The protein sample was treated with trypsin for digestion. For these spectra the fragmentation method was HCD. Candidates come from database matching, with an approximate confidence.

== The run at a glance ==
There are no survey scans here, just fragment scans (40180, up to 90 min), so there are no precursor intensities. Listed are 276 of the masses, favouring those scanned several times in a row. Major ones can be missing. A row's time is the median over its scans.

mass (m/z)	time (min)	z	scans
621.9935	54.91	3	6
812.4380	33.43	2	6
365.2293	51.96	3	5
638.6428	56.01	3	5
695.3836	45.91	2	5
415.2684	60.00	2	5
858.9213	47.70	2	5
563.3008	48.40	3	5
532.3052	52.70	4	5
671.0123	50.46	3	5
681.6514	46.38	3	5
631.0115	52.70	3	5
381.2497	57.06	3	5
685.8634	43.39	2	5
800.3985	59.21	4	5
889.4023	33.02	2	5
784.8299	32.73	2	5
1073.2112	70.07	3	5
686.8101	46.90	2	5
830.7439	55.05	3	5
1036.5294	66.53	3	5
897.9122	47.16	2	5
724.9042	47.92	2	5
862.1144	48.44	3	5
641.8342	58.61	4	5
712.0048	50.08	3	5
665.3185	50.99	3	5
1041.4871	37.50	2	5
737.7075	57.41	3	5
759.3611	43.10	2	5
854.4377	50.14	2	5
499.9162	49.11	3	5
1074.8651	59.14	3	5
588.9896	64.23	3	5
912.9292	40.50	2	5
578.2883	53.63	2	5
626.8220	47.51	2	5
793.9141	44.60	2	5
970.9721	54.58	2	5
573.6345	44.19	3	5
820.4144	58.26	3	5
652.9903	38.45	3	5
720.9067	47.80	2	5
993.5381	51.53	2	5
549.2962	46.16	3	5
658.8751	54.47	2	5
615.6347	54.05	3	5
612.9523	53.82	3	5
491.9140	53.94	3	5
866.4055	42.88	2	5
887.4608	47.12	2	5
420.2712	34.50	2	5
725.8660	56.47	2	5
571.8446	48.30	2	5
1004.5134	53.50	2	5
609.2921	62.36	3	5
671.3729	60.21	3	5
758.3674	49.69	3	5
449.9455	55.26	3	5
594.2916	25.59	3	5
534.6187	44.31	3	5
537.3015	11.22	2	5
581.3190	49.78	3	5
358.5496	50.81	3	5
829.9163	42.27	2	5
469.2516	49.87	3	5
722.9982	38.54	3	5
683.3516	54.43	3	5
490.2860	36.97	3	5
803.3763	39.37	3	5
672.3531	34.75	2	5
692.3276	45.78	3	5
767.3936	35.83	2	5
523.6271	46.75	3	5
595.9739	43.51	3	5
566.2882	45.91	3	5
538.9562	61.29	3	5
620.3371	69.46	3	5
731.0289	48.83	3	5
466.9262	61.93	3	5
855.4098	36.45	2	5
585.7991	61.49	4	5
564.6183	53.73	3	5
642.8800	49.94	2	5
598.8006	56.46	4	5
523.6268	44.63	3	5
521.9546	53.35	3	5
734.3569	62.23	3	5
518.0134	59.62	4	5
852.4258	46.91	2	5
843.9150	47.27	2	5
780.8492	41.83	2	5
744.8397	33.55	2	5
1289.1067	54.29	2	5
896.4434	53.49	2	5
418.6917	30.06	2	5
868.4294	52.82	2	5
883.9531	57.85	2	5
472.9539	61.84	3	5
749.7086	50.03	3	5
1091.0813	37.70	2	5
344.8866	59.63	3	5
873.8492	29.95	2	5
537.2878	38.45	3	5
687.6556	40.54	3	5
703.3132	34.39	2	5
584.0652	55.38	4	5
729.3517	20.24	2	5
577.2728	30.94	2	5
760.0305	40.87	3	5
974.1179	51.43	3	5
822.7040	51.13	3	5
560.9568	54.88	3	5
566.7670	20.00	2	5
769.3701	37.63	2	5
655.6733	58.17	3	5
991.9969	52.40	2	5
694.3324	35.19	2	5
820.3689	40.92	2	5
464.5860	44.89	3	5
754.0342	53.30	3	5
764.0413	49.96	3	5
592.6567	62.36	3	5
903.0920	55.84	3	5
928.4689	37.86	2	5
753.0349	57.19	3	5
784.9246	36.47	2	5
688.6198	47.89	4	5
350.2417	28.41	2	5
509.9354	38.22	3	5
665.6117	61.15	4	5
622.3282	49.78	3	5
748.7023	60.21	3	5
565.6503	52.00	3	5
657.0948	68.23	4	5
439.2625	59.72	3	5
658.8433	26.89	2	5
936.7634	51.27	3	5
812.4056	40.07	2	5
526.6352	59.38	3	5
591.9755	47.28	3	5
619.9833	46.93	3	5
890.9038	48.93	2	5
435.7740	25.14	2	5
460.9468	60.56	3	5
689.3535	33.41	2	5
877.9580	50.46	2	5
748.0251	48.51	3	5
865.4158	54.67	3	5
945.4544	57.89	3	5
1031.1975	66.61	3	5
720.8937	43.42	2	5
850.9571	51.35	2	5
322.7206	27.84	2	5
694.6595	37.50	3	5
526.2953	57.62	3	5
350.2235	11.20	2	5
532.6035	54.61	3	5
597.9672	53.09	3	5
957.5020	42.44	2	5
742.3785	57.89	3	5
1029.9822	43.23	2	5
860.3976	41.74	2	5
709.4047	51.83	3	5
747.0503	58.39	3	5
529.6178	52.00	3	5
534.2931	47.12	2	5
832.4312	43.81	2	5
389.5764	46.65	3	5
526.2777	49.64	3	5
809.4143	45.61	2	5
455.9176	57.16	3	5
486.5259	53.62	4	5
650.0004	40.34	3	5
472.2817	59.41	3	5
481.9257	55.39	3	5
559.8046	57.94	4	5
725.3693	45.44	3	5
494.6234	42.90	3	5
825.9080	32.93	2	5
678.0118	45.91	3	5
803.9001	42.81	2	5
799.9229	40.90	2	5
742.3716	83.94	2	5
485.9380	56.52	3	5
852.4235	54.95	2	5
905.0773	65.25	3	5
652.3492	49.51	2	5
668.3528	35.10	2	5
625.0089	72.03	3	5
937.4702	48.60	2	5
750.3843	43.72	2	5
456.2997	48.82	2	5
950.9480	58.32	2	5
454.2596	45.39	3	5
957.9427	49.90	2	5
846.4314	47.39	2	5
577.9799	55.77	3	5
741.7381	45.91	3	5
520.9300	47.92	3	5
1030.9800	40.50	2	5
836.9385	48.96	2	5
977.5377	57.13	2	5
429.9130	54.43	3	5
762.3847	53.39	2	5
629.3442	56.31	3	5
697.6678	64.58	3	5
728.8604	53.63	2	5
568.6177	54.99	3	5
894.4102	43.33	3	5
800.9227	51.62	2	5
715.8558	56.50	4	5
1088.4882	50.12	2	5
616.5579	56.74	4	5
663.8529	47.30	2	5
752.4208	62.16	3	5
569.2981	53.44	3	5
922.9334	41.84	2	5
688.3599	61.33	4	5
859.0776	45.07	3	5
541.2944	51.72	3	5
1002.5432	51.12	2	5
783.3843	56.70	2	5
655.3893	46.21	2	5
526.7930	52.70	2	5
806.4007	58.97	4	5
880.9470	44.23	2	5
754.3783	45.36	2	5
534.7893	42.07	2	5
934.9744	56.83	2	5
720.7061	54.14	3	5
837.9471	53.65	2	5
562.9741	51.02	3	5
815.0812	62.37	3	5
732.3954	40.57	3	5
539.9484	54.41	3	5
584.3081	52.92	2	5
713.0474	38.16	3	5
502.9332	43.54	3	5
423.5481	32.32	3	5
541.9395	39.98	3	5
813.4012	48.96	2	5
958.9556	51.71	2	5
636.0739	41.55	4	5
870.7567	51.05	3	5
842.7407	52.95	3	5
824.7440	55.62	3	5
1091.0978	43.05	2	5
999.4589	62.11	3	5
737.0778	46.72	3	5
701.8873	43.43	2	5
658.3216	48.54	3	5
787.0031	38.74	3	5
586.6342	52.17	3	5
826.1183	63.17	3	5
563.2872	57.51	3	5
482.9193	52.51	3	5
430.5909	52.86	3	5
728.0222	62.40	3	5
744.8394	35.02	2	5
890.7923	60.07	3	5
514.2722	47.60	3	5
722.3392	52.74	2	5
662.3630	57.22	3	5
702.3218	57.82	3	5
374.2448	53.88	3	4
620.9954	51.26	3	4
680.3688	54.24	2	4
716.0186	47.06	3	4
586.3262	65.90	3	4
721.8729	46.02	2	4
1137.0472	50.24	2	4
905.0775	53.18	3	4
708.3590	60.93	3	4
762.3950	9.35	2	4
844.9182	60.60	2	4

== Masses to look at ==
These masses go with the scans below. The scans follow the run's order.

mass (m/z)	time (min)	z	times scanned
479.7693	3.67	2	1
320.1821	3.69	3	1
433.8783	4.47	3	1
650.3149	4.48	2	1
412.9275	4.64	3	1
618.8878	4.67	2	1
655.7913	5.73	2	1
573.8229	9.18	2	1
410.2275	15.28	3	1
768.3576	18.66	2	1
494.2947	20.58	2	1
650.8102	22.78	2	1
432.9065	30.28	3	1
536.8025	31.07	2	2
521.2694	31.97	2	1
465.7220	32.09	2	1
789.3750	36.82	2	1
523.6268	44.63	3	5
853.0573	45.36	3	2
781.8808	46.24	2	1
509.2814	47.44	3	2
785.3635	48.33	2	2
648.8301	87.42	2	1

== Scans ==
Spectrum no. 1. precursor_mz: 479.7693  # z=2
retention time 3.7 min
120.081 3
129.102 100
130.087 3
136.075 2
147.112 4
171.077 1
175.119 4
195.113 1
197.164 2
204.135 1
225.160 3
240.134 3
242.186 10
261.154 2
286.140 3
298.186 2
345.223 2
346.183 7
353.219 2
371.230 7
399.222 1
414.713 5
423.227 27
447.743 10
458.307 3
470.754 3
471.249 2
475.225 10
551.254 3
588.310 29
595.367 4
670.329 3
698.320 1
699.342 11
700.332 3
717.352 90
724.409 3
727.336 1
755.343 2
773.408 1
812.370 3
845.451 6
Candidates:
  LKELENGR - very high, 99%
Marked peaks:
- 175.119: y1
- 346.183: y3
- 475.225: y4
- 588.310: y5
- 717.352: y6
- 845.451: y7
- 423.227: y7(2+)
- 242.186: b2
- 371.230: b3
- 699.342: y6-H2O
- 700.332: y6-NH3
- 414.713: y7-NH3(2+)
- 225.160: b2-NH3
- 353.219: b3-H2O

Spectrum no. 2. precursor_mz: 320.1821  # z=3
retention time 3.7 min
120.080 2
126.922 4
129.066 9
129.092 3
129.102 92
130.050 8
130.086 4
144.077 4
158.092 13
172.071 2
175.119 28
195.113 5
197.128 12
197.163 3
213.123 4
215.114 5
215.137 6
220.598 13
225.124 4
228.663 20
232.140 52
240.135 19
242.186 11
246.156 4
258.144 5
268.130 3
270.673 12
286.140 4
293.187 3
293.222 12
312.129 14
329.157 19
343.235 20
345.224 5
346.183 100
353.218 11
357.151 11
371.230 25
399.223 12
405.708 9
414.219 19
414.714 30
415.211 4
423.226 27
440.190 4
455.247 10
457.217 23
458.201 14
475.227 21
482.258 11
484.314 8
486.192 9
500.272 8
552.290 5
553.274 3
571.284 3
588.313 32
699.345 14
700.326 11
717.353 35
The same neutral mass as scan 1, at another charge and at about the same time. The peaks in common include that scan's b2, b3, y1, y3, y4, y5, y6 and y7(2+).
Candidates:
  LKELENGR - very high, 99%
Marked peaks:
- 175.119: y1
- 232.140: y2
- 346.183: y3
- 475.227: y4
- 588.313: y5
- 717.353: y6
- 423.226: y7(2+)
- 242.186: b2
- 371.230: b3
- 484.314: b4
- 158.092: y1-NH3
- 215.114: y2-NH3
- 329.157: y3-NH3
- 457.217: y4-H2O
- 458.201: y4-NH3
- 571.284: y5-NH3
- 699.345: y6-H2O
- 700.326: y6-NH3
- 414.219: y7-H2O(2+)
- 414.714: y7-NH3(2+)
- 353.218: b3-H2O
- 343.235: a3
- 144.077: internal NG-CO
- 172.071: internal NG
- 240.135: internal KE-H2O
- 258.144: internal KE
- 500.272: internal KELE

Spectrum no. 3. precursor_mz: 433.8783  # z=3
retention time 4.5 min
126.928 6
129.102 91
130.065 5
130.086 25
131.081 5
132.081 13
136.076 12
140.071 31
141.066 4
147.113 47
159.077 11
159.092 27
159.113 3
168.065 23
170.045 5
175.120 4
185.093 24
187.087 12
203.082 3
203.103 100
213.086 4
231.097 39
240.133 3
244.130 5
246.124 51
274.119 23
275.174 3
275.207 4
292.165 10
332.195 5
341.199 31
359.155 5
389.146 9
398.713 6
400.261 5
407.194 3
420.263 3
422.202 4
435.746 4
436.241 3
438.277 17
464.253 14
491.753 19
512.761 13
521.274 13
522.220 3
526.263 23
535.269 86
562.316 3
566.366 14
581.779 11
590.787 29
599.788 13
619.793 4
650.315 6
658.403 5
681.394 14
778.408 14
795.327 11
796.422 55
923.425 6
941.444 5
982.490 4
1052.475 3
Candidates:
  TESWDDKYKK - very high, 99%
Marked peaks:
- 147.113: y1
- 275.207: y2
- 438.277: y3
- 566.366: y4
- 681.394: y5
- 341.199: y5(2+)
- 796.422: y6
- 398.713: y6(2+)
- 982.490: y7
- 491.753: y7(2+)
- 535.269: y8(2+)
- 599.788: y9(2+)
- 231.097: b2
- 129.102: y1-H2O
- 130.086: y1-NH3
- 420.263: y3-H2O
- 275.174: y4-NH3(2+)
- 332.195: y5-H2O(2+)
- 778.408: y6-H2O
- 526.263: y8-H2O(2+)
- 590.787: y9-H2O(2+)
- 213.086: b2-H2O
- 203.103: a2
- 650.315: parent(2+)
- 244.130: internal DK
- 246.124: internal SW-CO
- 274.119: internal SW
- 292.165: internal KY
- 359.155: internal DDK
- 389.146: internal SWD
- 407.194: internal DKY
- 522.220: internal DDKY
- 136.076: Y immonium
- 159.092: W immonium

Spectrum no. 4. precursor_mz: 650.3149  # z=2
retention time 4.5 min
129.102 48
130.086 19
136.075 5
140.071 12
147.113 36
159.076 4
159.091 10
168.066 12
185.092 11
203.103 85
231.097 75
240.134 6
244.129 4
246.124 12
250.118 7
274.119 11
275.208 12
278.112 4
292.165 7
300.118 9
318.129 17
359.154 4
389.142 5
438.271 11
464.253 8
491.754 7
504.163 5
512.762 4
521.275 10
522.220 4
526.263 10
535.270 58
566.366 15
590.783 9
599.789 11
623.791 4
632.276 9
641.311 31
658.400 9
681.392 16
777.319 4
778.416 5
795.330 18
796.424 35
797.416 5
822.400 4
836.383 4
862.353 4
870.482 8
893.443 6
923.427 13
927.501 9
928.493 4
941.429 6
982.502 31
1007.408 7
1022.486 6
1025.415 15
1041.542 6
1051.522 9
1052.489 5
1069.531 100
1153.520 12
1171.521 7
Same neutral mass as scan 3, in a different charge state and at about the same time. Shared peaks include that scan's y3, y4, y5, y6, y7, y7(2+), y8(2+) and y9(2+).
Candidates:
  TESWDDKYKK - very high, 99%
Marked peaks:
- 147.113: y1
- 275.208: y2
- 438.271: y3
- 566.366: y4
- 681.392: y5
- 796.424: y6
- 982.502: y7
- 491.754: y7(2+)
- 1069.531: y8
- 535.270: y8(2+)
- 599.789: y9(2+)
- 231.097: b2
- 318.129: b3
- 862.353: b7
- 1025.415: b8
- 1153.520: b9
- 129.102: y1-H2O
- 130.086: y1-NH3
- 778.416: y6-H2O
- 1051.522: y8-H2O
- 526.263: y8-H2O(2+)
- 590.783: y9-H2O(2+)
- 300.118: b3-H2O
- 1007.408: b8-H2O
- 203.103: a2
- 641.311: parent-H2O(2+)
- 244.129: internal DK
- 246.124: internal SW-CO
- 274.119: internal SW
- 292.165: internal KY
- 359.154: internal DDK
- 522.220: internal DDKY
- 136.075: Y immonium
- 159.091: W immonium

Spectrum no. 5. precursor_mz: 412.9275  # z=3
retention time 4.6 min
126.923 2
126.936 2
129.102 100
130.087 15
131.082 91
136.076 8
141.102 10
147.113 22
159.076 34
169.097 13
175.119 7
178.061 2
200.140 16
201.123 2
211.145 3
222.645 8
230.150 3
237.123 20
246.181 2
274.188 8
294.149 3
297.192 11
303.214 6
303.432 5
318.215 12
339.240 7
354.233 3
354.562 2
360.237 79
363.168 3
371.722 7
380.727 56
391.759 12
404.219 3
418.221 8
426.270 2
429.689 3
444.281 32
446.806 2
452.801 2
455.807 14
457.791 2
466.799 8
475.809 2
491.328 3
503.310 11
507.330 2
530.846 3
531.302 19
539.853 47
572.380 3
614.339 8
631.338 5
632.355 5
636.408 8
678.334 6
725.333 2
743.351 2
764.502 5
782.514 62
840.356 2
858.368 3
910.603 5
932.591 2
Candidates:
  SAPAKPLKPTVK - very high, 99%
Marked peaks:
- 147.113: y1
- 246.181: y2
- 444.281: y4
- 222.645: y4(2+)
- 572.380: y5
- 782.514: y7
- 391.759: y7(2+)
- 910.603: y8
- 455.807: y8(2+)
- 491.328: y9(2+)
- 539.853: y10(2+)
- 360.237: y10(3+)
- 159.076: b2
- 129.102: y1-H2O
- 130.087: y1-NH3
- 426.270: y4-H2O
- 764.502: y7-H2O
- 446.806: y8-H2O(2+)
- 530.846: y10-H2O(2+)
- 131.082: a2
- 141.102: internal AP-CO
- 169.097: internal AP
- 200.140: internal AK
- 201.123: internal TV
- 211.145: internal PL
- 297.192: internal PAK
- 339.240: internal KPL
- 507.330: internal PAKPL
- 636.408: internal PLKPTV

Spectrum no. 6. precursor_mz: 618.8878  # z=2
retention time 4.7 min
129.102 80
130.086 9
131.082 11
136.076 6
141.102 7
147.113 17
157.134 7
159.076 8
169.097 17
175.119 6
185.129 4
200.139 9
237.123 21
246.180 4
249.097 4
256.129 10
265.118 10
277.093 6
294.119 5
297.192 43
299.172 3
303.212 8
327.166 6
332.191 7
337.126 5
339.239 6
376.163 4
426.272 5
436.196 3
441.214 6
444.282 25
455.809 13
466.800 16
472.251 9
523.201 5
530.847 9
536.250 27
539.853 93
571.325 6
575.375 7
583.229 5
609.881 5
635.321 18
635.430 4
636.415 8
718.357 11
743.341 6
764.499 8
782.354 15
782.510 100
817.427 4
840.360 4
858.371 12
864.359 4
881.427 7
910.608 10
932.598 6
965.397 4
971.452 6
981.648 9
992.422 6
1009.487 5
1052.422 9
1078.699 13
The same neutral mass as scan 5, in a different charge state and at about the same time. The peaks in common include that scan's b2, y1, y2, y4, y7, y8, y8(2+) and y10(2+).
Candidates:
  SAPAKPLKPTVK - very high, 99%
Marked peaks:
- 147.113: y1
- 246.180: y2
- 444.282: y4
- 782.510: y7
- 910.608: y8
- 455.809: y8(2+)
- 981.648: y9
- 1078.699: y10
- 539.853: y10(2+)
- 575.375: y11(2+)
- 159.076: b2
- 256.129: b3
- 327.166: b4
- 129.102: y1-H2O
- 130.086: y1-NH3
- 426.272: y4-H2O
- 764.499: y7-H2O
- 530.847: y10-H2O(2+)
- 131.082: a2
- 299.172: a4
- 609.881: parent-H2O(2+)
- 141.102: internal AP-CO
- 169.097: internal AP
- 200.139: internal AK
- 297.192: internal PAK
- 339.239: internal KPL

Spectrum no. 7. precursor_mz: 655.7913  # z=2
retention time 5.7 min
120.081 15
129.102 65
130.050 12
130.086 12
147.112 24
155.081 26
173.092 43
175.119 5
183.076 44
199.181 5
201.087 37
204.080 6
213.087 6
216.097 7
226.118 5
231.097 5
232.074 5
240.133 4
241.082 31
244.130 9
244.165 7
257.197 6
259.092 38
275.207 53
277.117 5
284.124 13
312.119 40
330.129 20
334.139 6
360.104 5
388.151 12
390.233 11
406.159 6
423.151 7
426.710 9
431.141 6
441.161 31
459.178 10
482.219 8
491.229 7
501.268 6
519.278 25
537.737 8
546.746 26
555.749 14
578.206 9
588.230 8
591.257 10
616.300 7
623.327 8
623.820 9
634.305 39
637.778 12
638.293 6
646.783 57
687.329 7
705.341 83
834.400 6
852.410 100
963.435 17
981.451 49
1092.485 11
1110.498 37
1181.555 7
Candidates:
  EAEEFADEDKK - very high, 99%
Marked peaks:
- 147.112: y1
- 275.207: y2
- 390.233: y3
- 519.278: y4
- 634.305: y5
- 705.341: y6
- 852.410: y7
- 426.710: y7(2+)
- 981.451: y8
- 491.229: y8(2+)
- 1110.498: y9
- 555.749: y9(2+)
- 201.087: b2
- 330.129: b3
- 129.102: y1-H2O
- 130.086: y1-NH3
- 257.197: y2-H2O
- 501.268: y4-H2O
- 616.300: y5-H2O
- 687.329: y6-H2O
- 834.400: y7-H2O
- 963.435: y8-H2O
- 482.219: y8-H2O(2+)
- 1092.485: y9-H2O
- 546.746: y9-H2O(2+)
- 183.076: b2-H2O
- 312.119: b3-H2O
- 441.161: b4-H2O
- 588.230: b5-H2O
- 173.092: a2
- 646.783: parent-H2O(2+)
- 231.097: internal EE-CO
- 241.082: internal EE-H2O
- 244.130: internal DK
- 259.092: internal EE
- 277.117: internal EF
- 334.139: internal FAD
- 360.104: internal DED
- 388.151: internal EEF-H2O
- 406.159: internal EEF
- 431.141: internal ADED
- 120.081: F immonium

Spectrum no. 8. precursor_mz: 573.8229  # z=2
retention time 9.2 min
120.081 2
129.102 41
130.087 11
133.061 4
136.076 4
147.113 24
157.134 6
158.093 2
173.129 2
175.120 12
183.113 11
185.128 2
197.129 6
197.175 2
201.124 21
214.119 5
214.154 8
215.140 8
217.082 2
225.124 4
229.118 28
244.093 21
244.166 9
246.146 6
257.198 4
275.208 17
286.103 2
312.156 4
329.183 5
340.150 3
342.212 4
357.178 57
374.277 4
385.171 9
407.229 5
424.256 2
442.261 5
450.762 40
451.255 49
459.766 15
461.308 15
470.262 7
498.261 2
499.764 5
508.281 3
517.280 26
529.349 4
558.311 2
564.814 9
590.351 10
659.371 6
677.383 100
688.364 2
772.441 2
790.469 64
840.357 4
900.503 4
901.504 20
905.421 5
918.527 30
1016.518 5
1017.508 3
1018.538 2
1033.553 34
Candidates:
  LDQISESVKK - very high, 99%
Marked peaks:
- 147.113: y1
- 275.208: y2
- 374.277: y3
- 461.308: y4
- 590.351: y5
- 677.383: y6
- 790.469: y7
- 918.527: y8
- 459.766: y8(2+)
- 1033.553: y9
- 517.280: y9(2+)
- 229.118: b2
- 357.178: b3
- 470.262: b4
- 129.102: y1-H2O
- 130.087: y1-NH3
- 257.198: y2-H2O
- 659.371: y6-H2O
- 901.504: y8-NH3
- 450.762: y8-H2O(2+)
- 451.255: y8-NH3(2+)
- 1016.518: y9-NH3
- 340.150: b3-NH3
- 201.124: a2
- 329.183: a3
- 564.814: parent-H2O(2+)
- 217.082: internal SE
- 244.093: internal DQ

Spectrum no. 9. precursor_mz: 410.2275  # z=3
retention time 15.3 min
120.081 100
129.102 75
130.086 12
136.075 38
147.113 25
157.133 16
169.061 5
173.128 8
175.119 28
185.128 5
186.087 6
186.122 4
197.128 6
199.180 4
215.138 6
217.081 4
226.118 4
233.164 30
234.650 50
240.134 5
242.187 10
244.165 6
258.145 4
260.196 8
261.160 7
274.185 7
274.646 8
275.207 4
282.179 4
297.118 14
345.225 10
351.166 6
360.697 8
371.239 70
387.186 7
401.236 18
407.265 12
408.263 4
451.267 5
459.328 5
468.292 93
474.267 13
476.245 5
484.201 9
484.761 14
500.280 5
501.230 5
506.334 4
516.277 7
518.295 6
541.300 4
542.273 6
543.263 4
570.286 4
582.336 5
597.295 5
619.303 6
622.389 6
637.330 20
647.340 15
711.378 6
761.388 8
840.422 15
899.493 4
Candidates:
  FLKEENPPVR - very high, 99%
Marked peaks:
- 175.119: y1
- 274.185: y2
- 371.239: y3
- 186.122: y3(2+)
- 468.292: y4
- 234.650: y4(2+)
- 582.336: y5
- 711.378: y6
- 840.422: y7
- 484.761: y8(2+)
- 541.300: y9(2+)
- 261.160: b2
- 518.295: b4
- 647.340: b5
- 761.388: b6
- 451.267: y4-NH3
- 476.245: y8-NH3(2+)
- 233.164: a2
- 197.128: internal PV
- 240.134: internal KE-H2O
- 242.187: internal LK
- 258.145: internal KE
- 387.186: internal KEE
- 501.230: internal KEEN
- 120.081: F immonium

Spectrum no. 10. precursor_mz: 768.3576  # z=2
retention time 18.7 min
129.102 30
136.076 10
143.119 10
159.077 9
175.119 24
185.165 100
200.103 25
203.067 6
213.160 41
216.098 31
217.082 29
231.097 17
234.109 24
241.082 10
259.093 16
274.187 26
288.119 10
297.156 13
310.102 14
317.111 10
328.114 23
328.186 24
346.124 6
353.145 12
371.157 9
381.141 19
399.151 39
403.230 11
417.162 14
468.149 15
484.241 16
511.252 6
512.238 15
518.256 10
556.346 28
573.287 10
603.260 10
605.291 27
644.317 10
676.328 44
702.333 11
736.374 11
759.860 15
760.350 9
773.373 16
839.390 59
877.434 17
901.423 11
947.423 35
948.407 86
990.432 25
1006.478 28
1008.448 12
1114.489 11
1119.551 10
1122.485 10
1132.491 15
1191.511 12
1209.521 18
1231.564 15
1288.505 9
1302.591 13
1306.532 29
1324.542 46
Candidates:
  EESAIETEKDVAQS - very high, 99%
Marked peaks:
- 234.109: y2
- 877.434: y8
- 1006.478: y9
- 1119.551: y10
- 259.093: b2
- 346.124: b3
- 417.162: b4
- 760.350: b7
- 1132.491: b10
- 1231.564: b11
- 1302.591: b12
- 216.098: y2-H2O
- 217.082: y2-NH3
- 288.119: y3-NH3
- 241.082: b2-H2O
- 328.114: b3-H2O
- 399.151: b4-H2O
- 512.238: b5-H2O
- 1114.489: b10-H2O
- 231.097: a2

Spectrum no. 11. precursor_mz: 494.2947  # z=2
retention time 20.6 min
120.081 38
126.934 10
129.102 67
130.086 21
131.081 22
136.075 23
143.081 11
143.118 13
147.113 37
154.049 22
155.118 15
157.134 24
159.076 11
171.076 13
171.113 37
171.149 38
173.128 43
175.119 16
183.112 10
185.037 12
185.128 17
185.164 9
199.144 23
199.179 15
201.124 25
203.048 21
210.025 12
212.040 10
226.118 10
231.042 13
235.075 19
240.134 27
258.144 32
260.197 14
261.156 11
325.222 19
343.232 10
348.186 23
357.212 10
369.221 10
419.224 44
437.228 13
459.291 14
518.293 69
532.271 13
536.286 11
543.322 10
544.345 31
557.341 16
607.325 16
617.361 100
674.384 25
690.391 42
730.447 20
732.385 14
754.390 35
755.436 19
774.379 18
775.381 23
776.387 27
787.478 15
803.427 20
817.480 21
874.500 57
Candidates:
  LGSIVVASNK - very high, 99%
Marked peaks:
- 147.113: y1
- 261.156: y2
- 348.186: y3
- 419.224: y4
- 518.293: y5
- 617.361: y6
- 730.447: y7
- 817.480: y8
- 874.500: y9
- 171.113: b2
- 258.144: b3
- 129.102: y1-H2O
- 130.086: y1-NH3
- 357.212: y7-NH3(2+)
- 240.134: b3-H2O
- 143.118: a2

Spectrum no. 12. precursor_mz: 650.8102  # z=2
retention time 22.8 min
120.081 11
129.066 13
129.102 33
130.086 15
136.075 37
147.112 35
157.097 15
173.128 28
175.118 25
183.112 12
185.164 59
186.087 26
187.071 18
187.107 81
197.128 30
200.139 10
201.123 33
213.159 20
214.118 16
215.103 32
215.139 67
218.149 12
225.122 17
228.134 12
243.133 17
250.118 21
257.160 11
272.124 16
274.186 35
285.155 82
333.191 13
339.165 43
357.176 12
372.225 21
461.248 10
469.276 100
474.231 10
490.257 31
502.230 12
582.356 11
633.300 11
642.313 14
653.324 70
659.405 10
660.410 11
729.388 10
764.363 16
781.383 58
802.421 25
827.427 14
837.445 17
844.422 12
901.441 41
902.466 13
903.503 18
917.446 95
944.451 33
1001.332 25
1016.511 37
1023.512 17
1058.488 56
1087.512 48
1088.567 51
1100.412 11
Candidates:
  EINYQYSEVR - very high, 99%
Marked peaks:
- 175.118: y1
- 274.186: y2
- 490.257: y4
- 653.324: y5
- 781.383: y6
- 944.451: y7
- 1058.488: y8
- 243.133: b2
- 357.176: b3
- 257.160: y2-NH3
- 225.122: b2-H2O
- 339.165: b3-H2O
- 502.230: b4-H2O
- 215.139: a2
- 136.075: Y immonium

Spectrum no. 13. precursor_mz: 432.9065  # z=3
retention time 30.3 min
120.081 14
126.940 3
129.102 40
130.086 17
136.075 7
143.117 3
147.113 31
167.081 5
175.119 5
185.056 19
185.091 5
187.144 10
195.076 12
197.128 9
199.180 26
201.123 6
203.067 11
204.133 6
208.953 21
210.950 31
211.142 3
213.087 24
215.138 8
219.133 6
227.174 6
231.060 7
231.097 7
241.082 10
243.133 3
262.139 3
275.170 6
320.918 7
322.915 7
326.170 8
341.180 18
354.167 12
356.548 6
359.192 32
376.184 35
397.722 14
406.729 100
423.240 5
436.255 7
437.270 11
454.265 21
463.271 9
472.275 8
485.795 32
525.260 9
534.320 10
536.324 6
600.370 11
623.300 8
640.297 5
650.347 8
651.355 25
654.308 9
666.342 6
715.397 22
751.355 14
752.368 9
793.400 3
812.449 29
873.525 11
Candidates:
  EELIPDKLPDK - very high, 99%
Marked peaks:
- 147.113: y1
- 262.139: y2
- 359.192: y3
- 472.275: y4
- 600.370: y5
- 715.397: y6
- 812.449: y7
- 406.729: y7(2+)
- 463.271: y8(2+)
- 129.102: y1-H2O
- 130.086: y1-NH3
- 341.180: y3-H2O
- 454.265: y4-H2O
- 397.722: y7-H2O(2+)
- 241.082: b2-H2O
- 354.167: b3-H2O
- 231.097: a2
- 326.170: internal IPD
- 666.342: internal PDKLPD

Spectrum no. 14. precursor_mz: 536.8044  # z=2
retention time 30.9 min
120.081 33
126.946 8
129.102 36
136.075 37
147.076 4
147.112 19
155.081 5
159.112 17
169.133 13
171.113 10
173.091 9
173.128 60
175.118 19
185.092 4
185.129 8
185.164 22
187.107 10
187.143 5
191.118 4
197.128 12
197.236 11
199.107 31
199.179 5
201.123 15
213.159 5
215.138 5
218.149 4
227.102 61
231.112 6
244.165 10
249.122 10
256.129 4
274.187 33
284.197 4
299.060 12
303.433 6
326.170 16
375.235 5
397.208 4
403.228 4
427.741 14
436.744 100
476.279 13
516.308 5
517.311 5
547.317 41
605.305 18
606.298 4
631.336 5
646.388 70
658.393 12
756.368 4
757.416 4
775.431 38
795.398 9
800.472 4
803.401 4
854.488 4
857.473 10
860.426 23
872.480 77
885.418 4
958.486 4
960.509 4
Candidates:
  SIPEVATLSR - very high, 99%
Marked peaks:
- 175.118: y1
- 375.235: y3
- 476.279: y4
- 547.317: y5
- 646.388: y6
- 775.431: y7
- 872.480: y8
- 436.744: y8(2+)
- 201.123: b2
- 757.416: y7-H2O
- 427.741: y8-H2O(2+)
- 173.128: a2
- 155.081: internal AT-H2O
- 171.113: internal VA
- 173.091: internal AT
- 187.143: internal TL-CO
- 197.128: internal TL-H2O
- 199.107: internal PE-CO
- 215.138: internal TL
- 227.102: internal PE
- 326.170: internal PEV
- 397.208: internal PEVA

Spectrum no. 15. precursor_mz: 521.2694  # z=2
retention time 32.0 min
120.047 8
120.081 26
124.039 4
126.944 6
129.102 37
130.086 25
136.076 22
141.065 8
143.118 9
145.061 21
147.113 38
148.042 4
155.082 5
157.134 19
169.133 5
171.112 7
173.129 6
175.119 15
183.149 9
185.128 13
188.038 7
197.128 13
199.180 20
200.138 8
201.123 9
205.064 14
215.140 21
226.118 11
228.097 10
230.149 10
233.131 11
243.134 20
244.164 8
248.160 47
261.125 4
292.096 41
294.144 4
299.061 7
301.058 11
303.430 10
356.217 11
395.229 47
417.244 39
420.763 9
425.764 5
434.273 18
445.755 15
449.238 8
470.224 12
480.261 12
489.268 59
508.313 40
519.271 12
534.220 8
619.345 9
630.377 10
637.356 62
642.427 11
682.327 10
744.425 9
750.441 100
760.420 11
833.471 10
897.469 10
Candidates:
  SGM[Oxidation]LEIFTK - very high, 99%
Marked peaks:
- 147.113: y1
- 248.160: y2
- 395.229: y3
- 508.313: y4
- 637.356: y5
- 750.441: y6
- 897.469: y7
- 449.238: y7(2+)
- 145.061: b2
- 292.096: b3
- 534.220: b5
- 129.102: y1-H2O
- 130.086: y1-NH3
- 230.149: y2-H2O
- 619.345: y5-H2O
- 833.471: y7-CH4SO
- 417.244: y7-CH4SO(2+)
- 228.097: b3-CH4SO
- 470.224: b5-CH4SO
- 489.268: parent-CH4SO(2+)
- 205.064: internal GM[Oxidation]
- 215.140: internal LE-CO
- 233.131: internal M[Oxidation]L-CO
- 243.134: internal LE
- 261.125: internal M[Oxidation]L
- 356.217: internal LEI
- 120.081: F immonium

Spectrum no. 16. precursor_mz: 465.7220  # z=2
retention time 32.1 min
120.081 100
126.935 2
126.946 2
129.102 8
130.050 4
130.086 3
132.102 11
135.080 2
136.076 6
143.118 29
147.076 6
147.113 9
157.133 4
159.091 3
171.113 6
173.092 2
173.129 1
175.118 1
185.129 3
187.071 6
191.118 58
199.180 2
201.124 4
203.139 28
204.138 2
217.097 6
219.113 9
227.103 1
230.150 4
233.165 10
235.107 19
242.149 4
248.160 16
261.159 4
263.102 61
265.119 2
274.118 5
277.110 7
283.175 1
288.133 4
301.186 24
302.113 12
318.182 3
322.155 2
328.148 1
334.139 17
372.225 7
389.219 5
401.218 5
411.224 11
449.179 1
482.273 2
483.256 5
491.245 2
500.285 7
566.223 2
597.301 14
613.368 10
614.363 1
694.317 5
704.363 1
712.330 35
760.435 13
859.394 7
Candidates:
  AFDWYTK - very high, 99%
Marked peaks:
- 147.113: y1
- 248.160: y2
- 411.224: y3
- 597.301: y4
- 712.330: y5
- 859.394: y6
- 219.113: b2
- 334.139: b3
- 129.102: y1-H2O
- 130.086: y1-NH3
- 230.150: y2-H2O
- 694.317: y5-H2O
- 191.118: a2
- 235.107: internal FD-CO
- 263.102: internal FD
- 265.119: internal YT
- 274.118: internal DW-CO
- 302.113: internal DW
- 449.179: internal FDW
- 566.223: internal DWYT
- 120.081: F immonium
- 136.076: Y immonium
- 159.091: W immonium

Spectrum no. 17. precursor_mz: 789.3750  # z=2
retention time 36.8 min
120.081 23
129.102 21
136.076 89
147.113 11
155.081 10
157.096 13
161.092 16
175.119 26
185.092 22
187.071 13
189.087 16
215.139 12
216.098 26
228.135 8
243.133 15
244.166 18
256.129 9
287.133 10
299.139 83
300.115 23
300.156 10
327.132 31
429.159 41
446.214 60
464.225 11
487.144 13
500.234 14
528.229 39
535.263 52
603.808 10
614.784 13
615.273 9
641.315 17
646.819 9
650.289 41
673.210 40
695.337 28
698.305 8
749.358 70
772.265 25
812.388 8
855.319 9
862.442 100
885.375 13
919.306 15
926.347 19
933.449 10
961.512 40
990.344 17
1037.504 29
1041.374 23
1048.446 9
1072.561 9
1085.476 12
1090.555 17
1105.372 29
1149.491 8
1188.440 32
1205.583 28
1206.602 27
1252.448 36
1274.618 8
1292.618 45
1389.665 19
Candidates:
  TSPSDEVIVDAW[Oxidation]SR - moderate, 75%
  something unlisted - very low, 25%
Marked peaks:
- 175.119: y1
- 464.225: y3
- 535.263: y4
- 650.289: y5
- 749.358: y6
- 862.442: y7
- 961.512: y8
- 1090.555: y9
- 1205.583: y10
- 1292.618: y11
- 1389.665: y12
- 695.337: y12(2+)
- 189.087: b2
- 446.214: y3-H2O
- 698.305: b7-H2O
- 161.092: a2
- 429.159: internal PSDE
- 528.229: internal PSDEV
- 641.315: internal PSDEVI

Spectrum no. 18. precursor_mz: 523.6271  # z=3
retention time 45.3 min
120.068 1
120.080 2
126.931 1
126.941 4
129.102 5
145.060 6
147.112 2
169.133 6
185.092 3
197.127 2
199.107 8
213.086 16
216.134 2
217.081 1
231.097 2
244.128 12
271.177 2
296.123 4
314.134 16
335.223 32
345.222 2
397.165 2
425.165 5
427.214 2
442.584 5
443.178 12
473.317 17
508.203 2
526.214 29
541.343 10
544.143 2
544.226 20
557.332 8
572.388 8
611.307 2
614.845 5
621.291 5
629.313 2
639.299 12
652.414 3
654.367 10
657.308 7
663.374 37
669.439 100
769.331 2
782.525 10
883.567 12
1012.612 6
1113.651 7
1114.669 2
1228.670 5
Candidates: no peptide assigned

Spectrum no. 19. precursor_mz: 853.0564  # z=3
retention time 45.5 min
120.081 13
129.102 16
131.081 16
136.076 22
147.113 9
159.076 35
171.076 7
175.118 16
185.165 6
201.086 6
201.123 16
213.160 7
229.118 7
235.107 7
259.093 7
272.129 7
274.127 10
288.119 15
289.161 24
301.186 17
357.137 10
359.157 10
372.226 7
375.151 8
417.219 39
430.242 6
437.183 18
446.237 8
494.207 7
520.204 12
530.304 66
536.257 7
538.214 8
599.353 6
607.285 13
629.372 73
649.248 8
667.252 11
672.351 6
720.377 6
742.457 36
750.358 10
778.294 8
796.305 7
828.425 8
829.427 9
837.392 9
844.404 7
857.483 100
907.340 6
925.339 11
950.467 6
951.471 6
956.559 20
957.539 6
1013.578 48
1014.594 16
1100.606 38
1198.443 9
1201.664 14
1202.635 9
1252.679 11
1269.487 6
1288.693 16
Candidates:
  SAESYEEESADASTSGVDIVLQNR - very high, 99%
Marked peaks:
- 175.118: y1
- 289.161: y2
- 417.219: y3
- 530.304: y4
- 629.372: y5
- 742.457: y6
- 857.483: y7
- 956.559: y8
- 1013.578: y9
- 1100.606: y10
- 1201.664: y11
- 1288.693: y12
- 159.076: b2
- 288.119: b3
- 375.151: b4
- 538.214: b5
- 667.252: b6
- 796.305: b7
- 925.339: b8
- 1198.443: b11
- 1269.487: b12
- 357.137: b4-H2O
- 520.204: b5-H2O
- 649.248: b6-H2O
- 778.294: b7-H2O
- 907.340: b8-H2O
- 131.081: a2
- 185.165: internal IV-CO
- 201.086: internal AE
- 201.123: internal DI-CO
- 213.160: internal IV
- 229.118: internal DI
- 259.093: internal EE
- 359.157: internal SGVD
- 136.076: Y immonium

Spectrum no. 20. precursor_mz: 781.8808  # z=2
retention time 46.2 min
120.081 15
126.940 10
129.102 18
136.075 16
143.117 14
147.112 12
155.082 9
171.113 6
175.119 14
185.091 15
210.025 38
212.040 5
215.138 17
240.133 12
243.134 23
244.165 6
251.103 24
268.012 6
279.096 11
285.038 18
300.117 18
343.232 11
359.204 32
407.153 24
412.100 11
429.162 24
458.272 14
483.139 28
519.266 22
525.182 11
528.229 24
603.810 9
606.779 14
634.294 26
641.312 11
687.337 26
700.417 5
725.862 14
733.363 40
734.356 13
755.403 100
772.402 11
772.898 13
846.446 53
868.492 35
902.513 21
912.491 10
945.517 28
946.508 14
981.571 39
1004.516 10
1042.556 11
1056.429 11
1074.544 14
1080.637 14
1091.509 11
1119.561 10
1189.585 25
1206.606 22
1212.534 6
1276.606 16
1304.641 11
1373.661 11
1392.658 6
Candidates:
  TSPSDEVIVDAWSR via the M+1 peak - very high, 99%
Marked peaks:
- 175.119: y1
- 519.266: y4
- 634.294: y5
- 733.363: y6
- 846.446: y7
- 945.517: y8
- 1074.544: y9
- 1189.585: y10
- 1276.606: y11
- 1373.661: y12
- 687.337: y12(2+)
- 300.117: internal PSD
- 429.162: internal PSDE
- 528.229: internal PSDEV
- 641.312: internal PSDEVI

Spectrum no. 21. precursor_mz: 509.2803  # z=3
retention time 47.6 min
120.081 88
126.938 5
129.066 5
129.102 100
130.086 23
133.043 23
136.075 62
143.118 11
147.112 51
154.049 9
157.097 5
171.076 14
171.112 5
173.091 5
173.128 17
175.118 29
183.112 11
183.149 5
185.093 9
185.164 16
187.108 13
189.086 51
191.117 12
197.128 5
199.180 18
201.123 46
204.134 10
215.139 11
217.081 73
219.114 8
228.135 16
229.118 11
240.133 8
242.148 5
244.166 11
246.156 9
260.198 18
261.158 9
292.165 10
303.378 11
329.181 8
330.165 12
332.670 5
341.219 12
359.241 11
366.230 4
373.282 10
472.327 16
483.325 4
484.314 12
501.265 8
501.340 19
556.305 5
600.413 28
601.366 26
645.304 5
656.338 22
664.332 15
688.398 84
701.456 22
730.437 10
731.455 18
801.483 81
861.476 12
Candidates:
  YKGSIDC[Carbamidomethyl]TVQILK via the M+1 peak - high, 90%
Marked peaks:
- 147.112: y1
- 260.198: y2
- 373.282: y3
- 501.340: y4
- 600.413: y5
- 701.456: y6
- 292.165: b2
- 664.332: b6
- 332.670: b6(2+)
- 129.102: y1-H2O
- 130.086: y1-NH3
- 484.314: y4-NH3
- 329.181: internal TVQ
- 341.219: internal VQI
- 133.043: C(cam) immonium
- 136.075: Y immonium

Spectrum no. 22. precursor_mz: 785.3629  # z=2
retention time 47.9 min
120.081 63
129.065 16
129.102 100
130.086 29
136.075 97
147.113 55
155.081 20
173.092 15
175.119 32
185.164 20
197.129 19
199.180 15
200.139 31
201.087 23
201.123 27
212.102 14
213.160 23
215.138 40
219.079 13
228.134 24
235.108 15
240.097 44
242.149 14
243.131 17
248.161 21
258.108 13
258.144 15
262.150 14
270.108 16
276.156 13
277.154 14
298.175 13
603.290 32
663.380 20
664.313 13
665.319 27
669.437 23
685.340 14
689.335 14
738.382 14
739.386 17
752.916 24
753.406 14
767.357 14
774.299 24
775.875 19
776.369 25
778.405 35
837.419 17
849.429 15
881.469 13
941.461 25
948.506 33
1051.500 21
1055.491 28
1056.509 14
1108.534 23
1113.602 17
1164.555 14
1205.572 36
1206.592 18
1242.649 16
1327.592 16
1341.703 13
Candidates:
  QQ[Deamidated]EQNYLM[Oxidation]ELEK - low, 45%
  Q[Deamidated]QEQNYLM[Oxidation]ELEK - low, 40%
  something unlisted - very low, 15%
Marked peaks for the leading candidate:
- 147.113: y1
- 276.156: y2
- 665.319: y5
- 778.405: y6
- 941.461: y7
- 1055.491: y8
- 258.108: b2
- 129.102: y1-H2O
- 130.086: y1-NH3
- 258.144: y2-H2O
- 240.097: b2-H2O
- 774.299: b6-H2O
- 136.075: Y immonium

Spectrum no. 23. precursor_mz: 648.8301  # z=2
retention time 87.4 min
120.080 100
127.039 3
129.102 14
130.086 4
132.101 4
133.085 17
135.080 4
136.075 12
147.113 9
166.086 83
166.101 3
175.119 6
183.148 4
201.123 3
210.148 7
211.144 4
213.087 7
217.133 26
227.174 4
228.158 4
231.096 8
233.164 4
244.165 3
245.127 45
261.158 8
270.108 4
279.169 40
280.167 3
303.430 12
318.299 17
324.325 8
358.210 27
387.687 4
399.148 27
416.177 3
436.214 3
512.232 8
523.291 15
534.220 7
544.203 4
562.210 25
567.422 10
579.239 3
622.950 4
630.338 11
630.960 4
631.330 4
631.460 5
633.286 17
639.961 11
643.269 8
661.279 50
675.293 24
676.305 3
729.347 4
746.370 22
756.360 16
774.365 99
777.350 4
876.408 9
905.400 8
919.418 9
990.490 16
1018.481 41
Candidates:
  LPDGEYVPFLF - very high, 99%
Marked peaks:
- 166.086: y1
- 279.169: y2
- 523.291: y4
- 211.144: b2
- 512.232: b5
- 675.293: b6
- 774.365: b7
- 1018.481: b9
- 261.158: y2-H2O
- 756.360: b7-H2O
- 183.148: a2
- 746.370: a7
- 990.490: a9
- 213.087: internal PD
- 217.133: internal PF-CO
- 245.127: internal PF
- 270.108: internal PDG
- 358.210: internal PFL
- 399.148: internal PDGE
- 562.210: internal PDGEY
- 661.279: internal PDGEYV
- 120.080: F immonium
- 136.075: Y immonium

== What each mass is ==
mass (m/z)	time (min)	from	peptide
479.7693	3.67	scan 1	LKELENGR
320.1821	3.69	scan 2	LKELENGR
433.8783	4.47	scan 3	TESWDDKYKK
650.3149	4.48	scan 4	TESWDDKYKK
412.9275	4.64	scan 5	SAPAKPLKPTVK
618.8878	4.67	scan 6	SAPAKPLKPTVK
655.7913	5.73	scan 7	EAEEFADEDKK
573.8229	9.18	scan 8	LDQISESVKK
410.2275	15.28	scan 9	FLKEENPPVR
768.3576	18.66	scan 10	EESAIETEKDVAQS
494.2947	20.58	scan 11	LGSIVVASNK
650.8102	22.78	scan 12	EINYQYSEVR
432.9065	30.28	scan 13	EELIPDKLPDK
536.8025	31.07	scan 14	SIPEVATLSR
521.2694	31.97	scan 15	SGM[Oxidation]LEIFTK
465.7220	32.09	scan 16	AFDWYTK
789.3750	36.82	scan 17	TSPSDEVIVDAW[Oxidation]SR (uncertain)
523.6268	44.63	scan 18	unassigned
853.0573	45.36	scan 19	SAESYEEESADASTSGVDIVLQNR
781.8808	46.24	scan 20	TSPSDEVIVDAWSR via the M+1 peak
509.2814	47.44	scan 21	YKGSIDC[Carbamidomethyl]TVQILK via the M+1 peak
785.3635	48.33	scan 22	QQ[Deamidated]EQNYLM[Oxidation]ELEK (uncertain)
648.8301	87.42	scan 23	LPDGEYVPFLF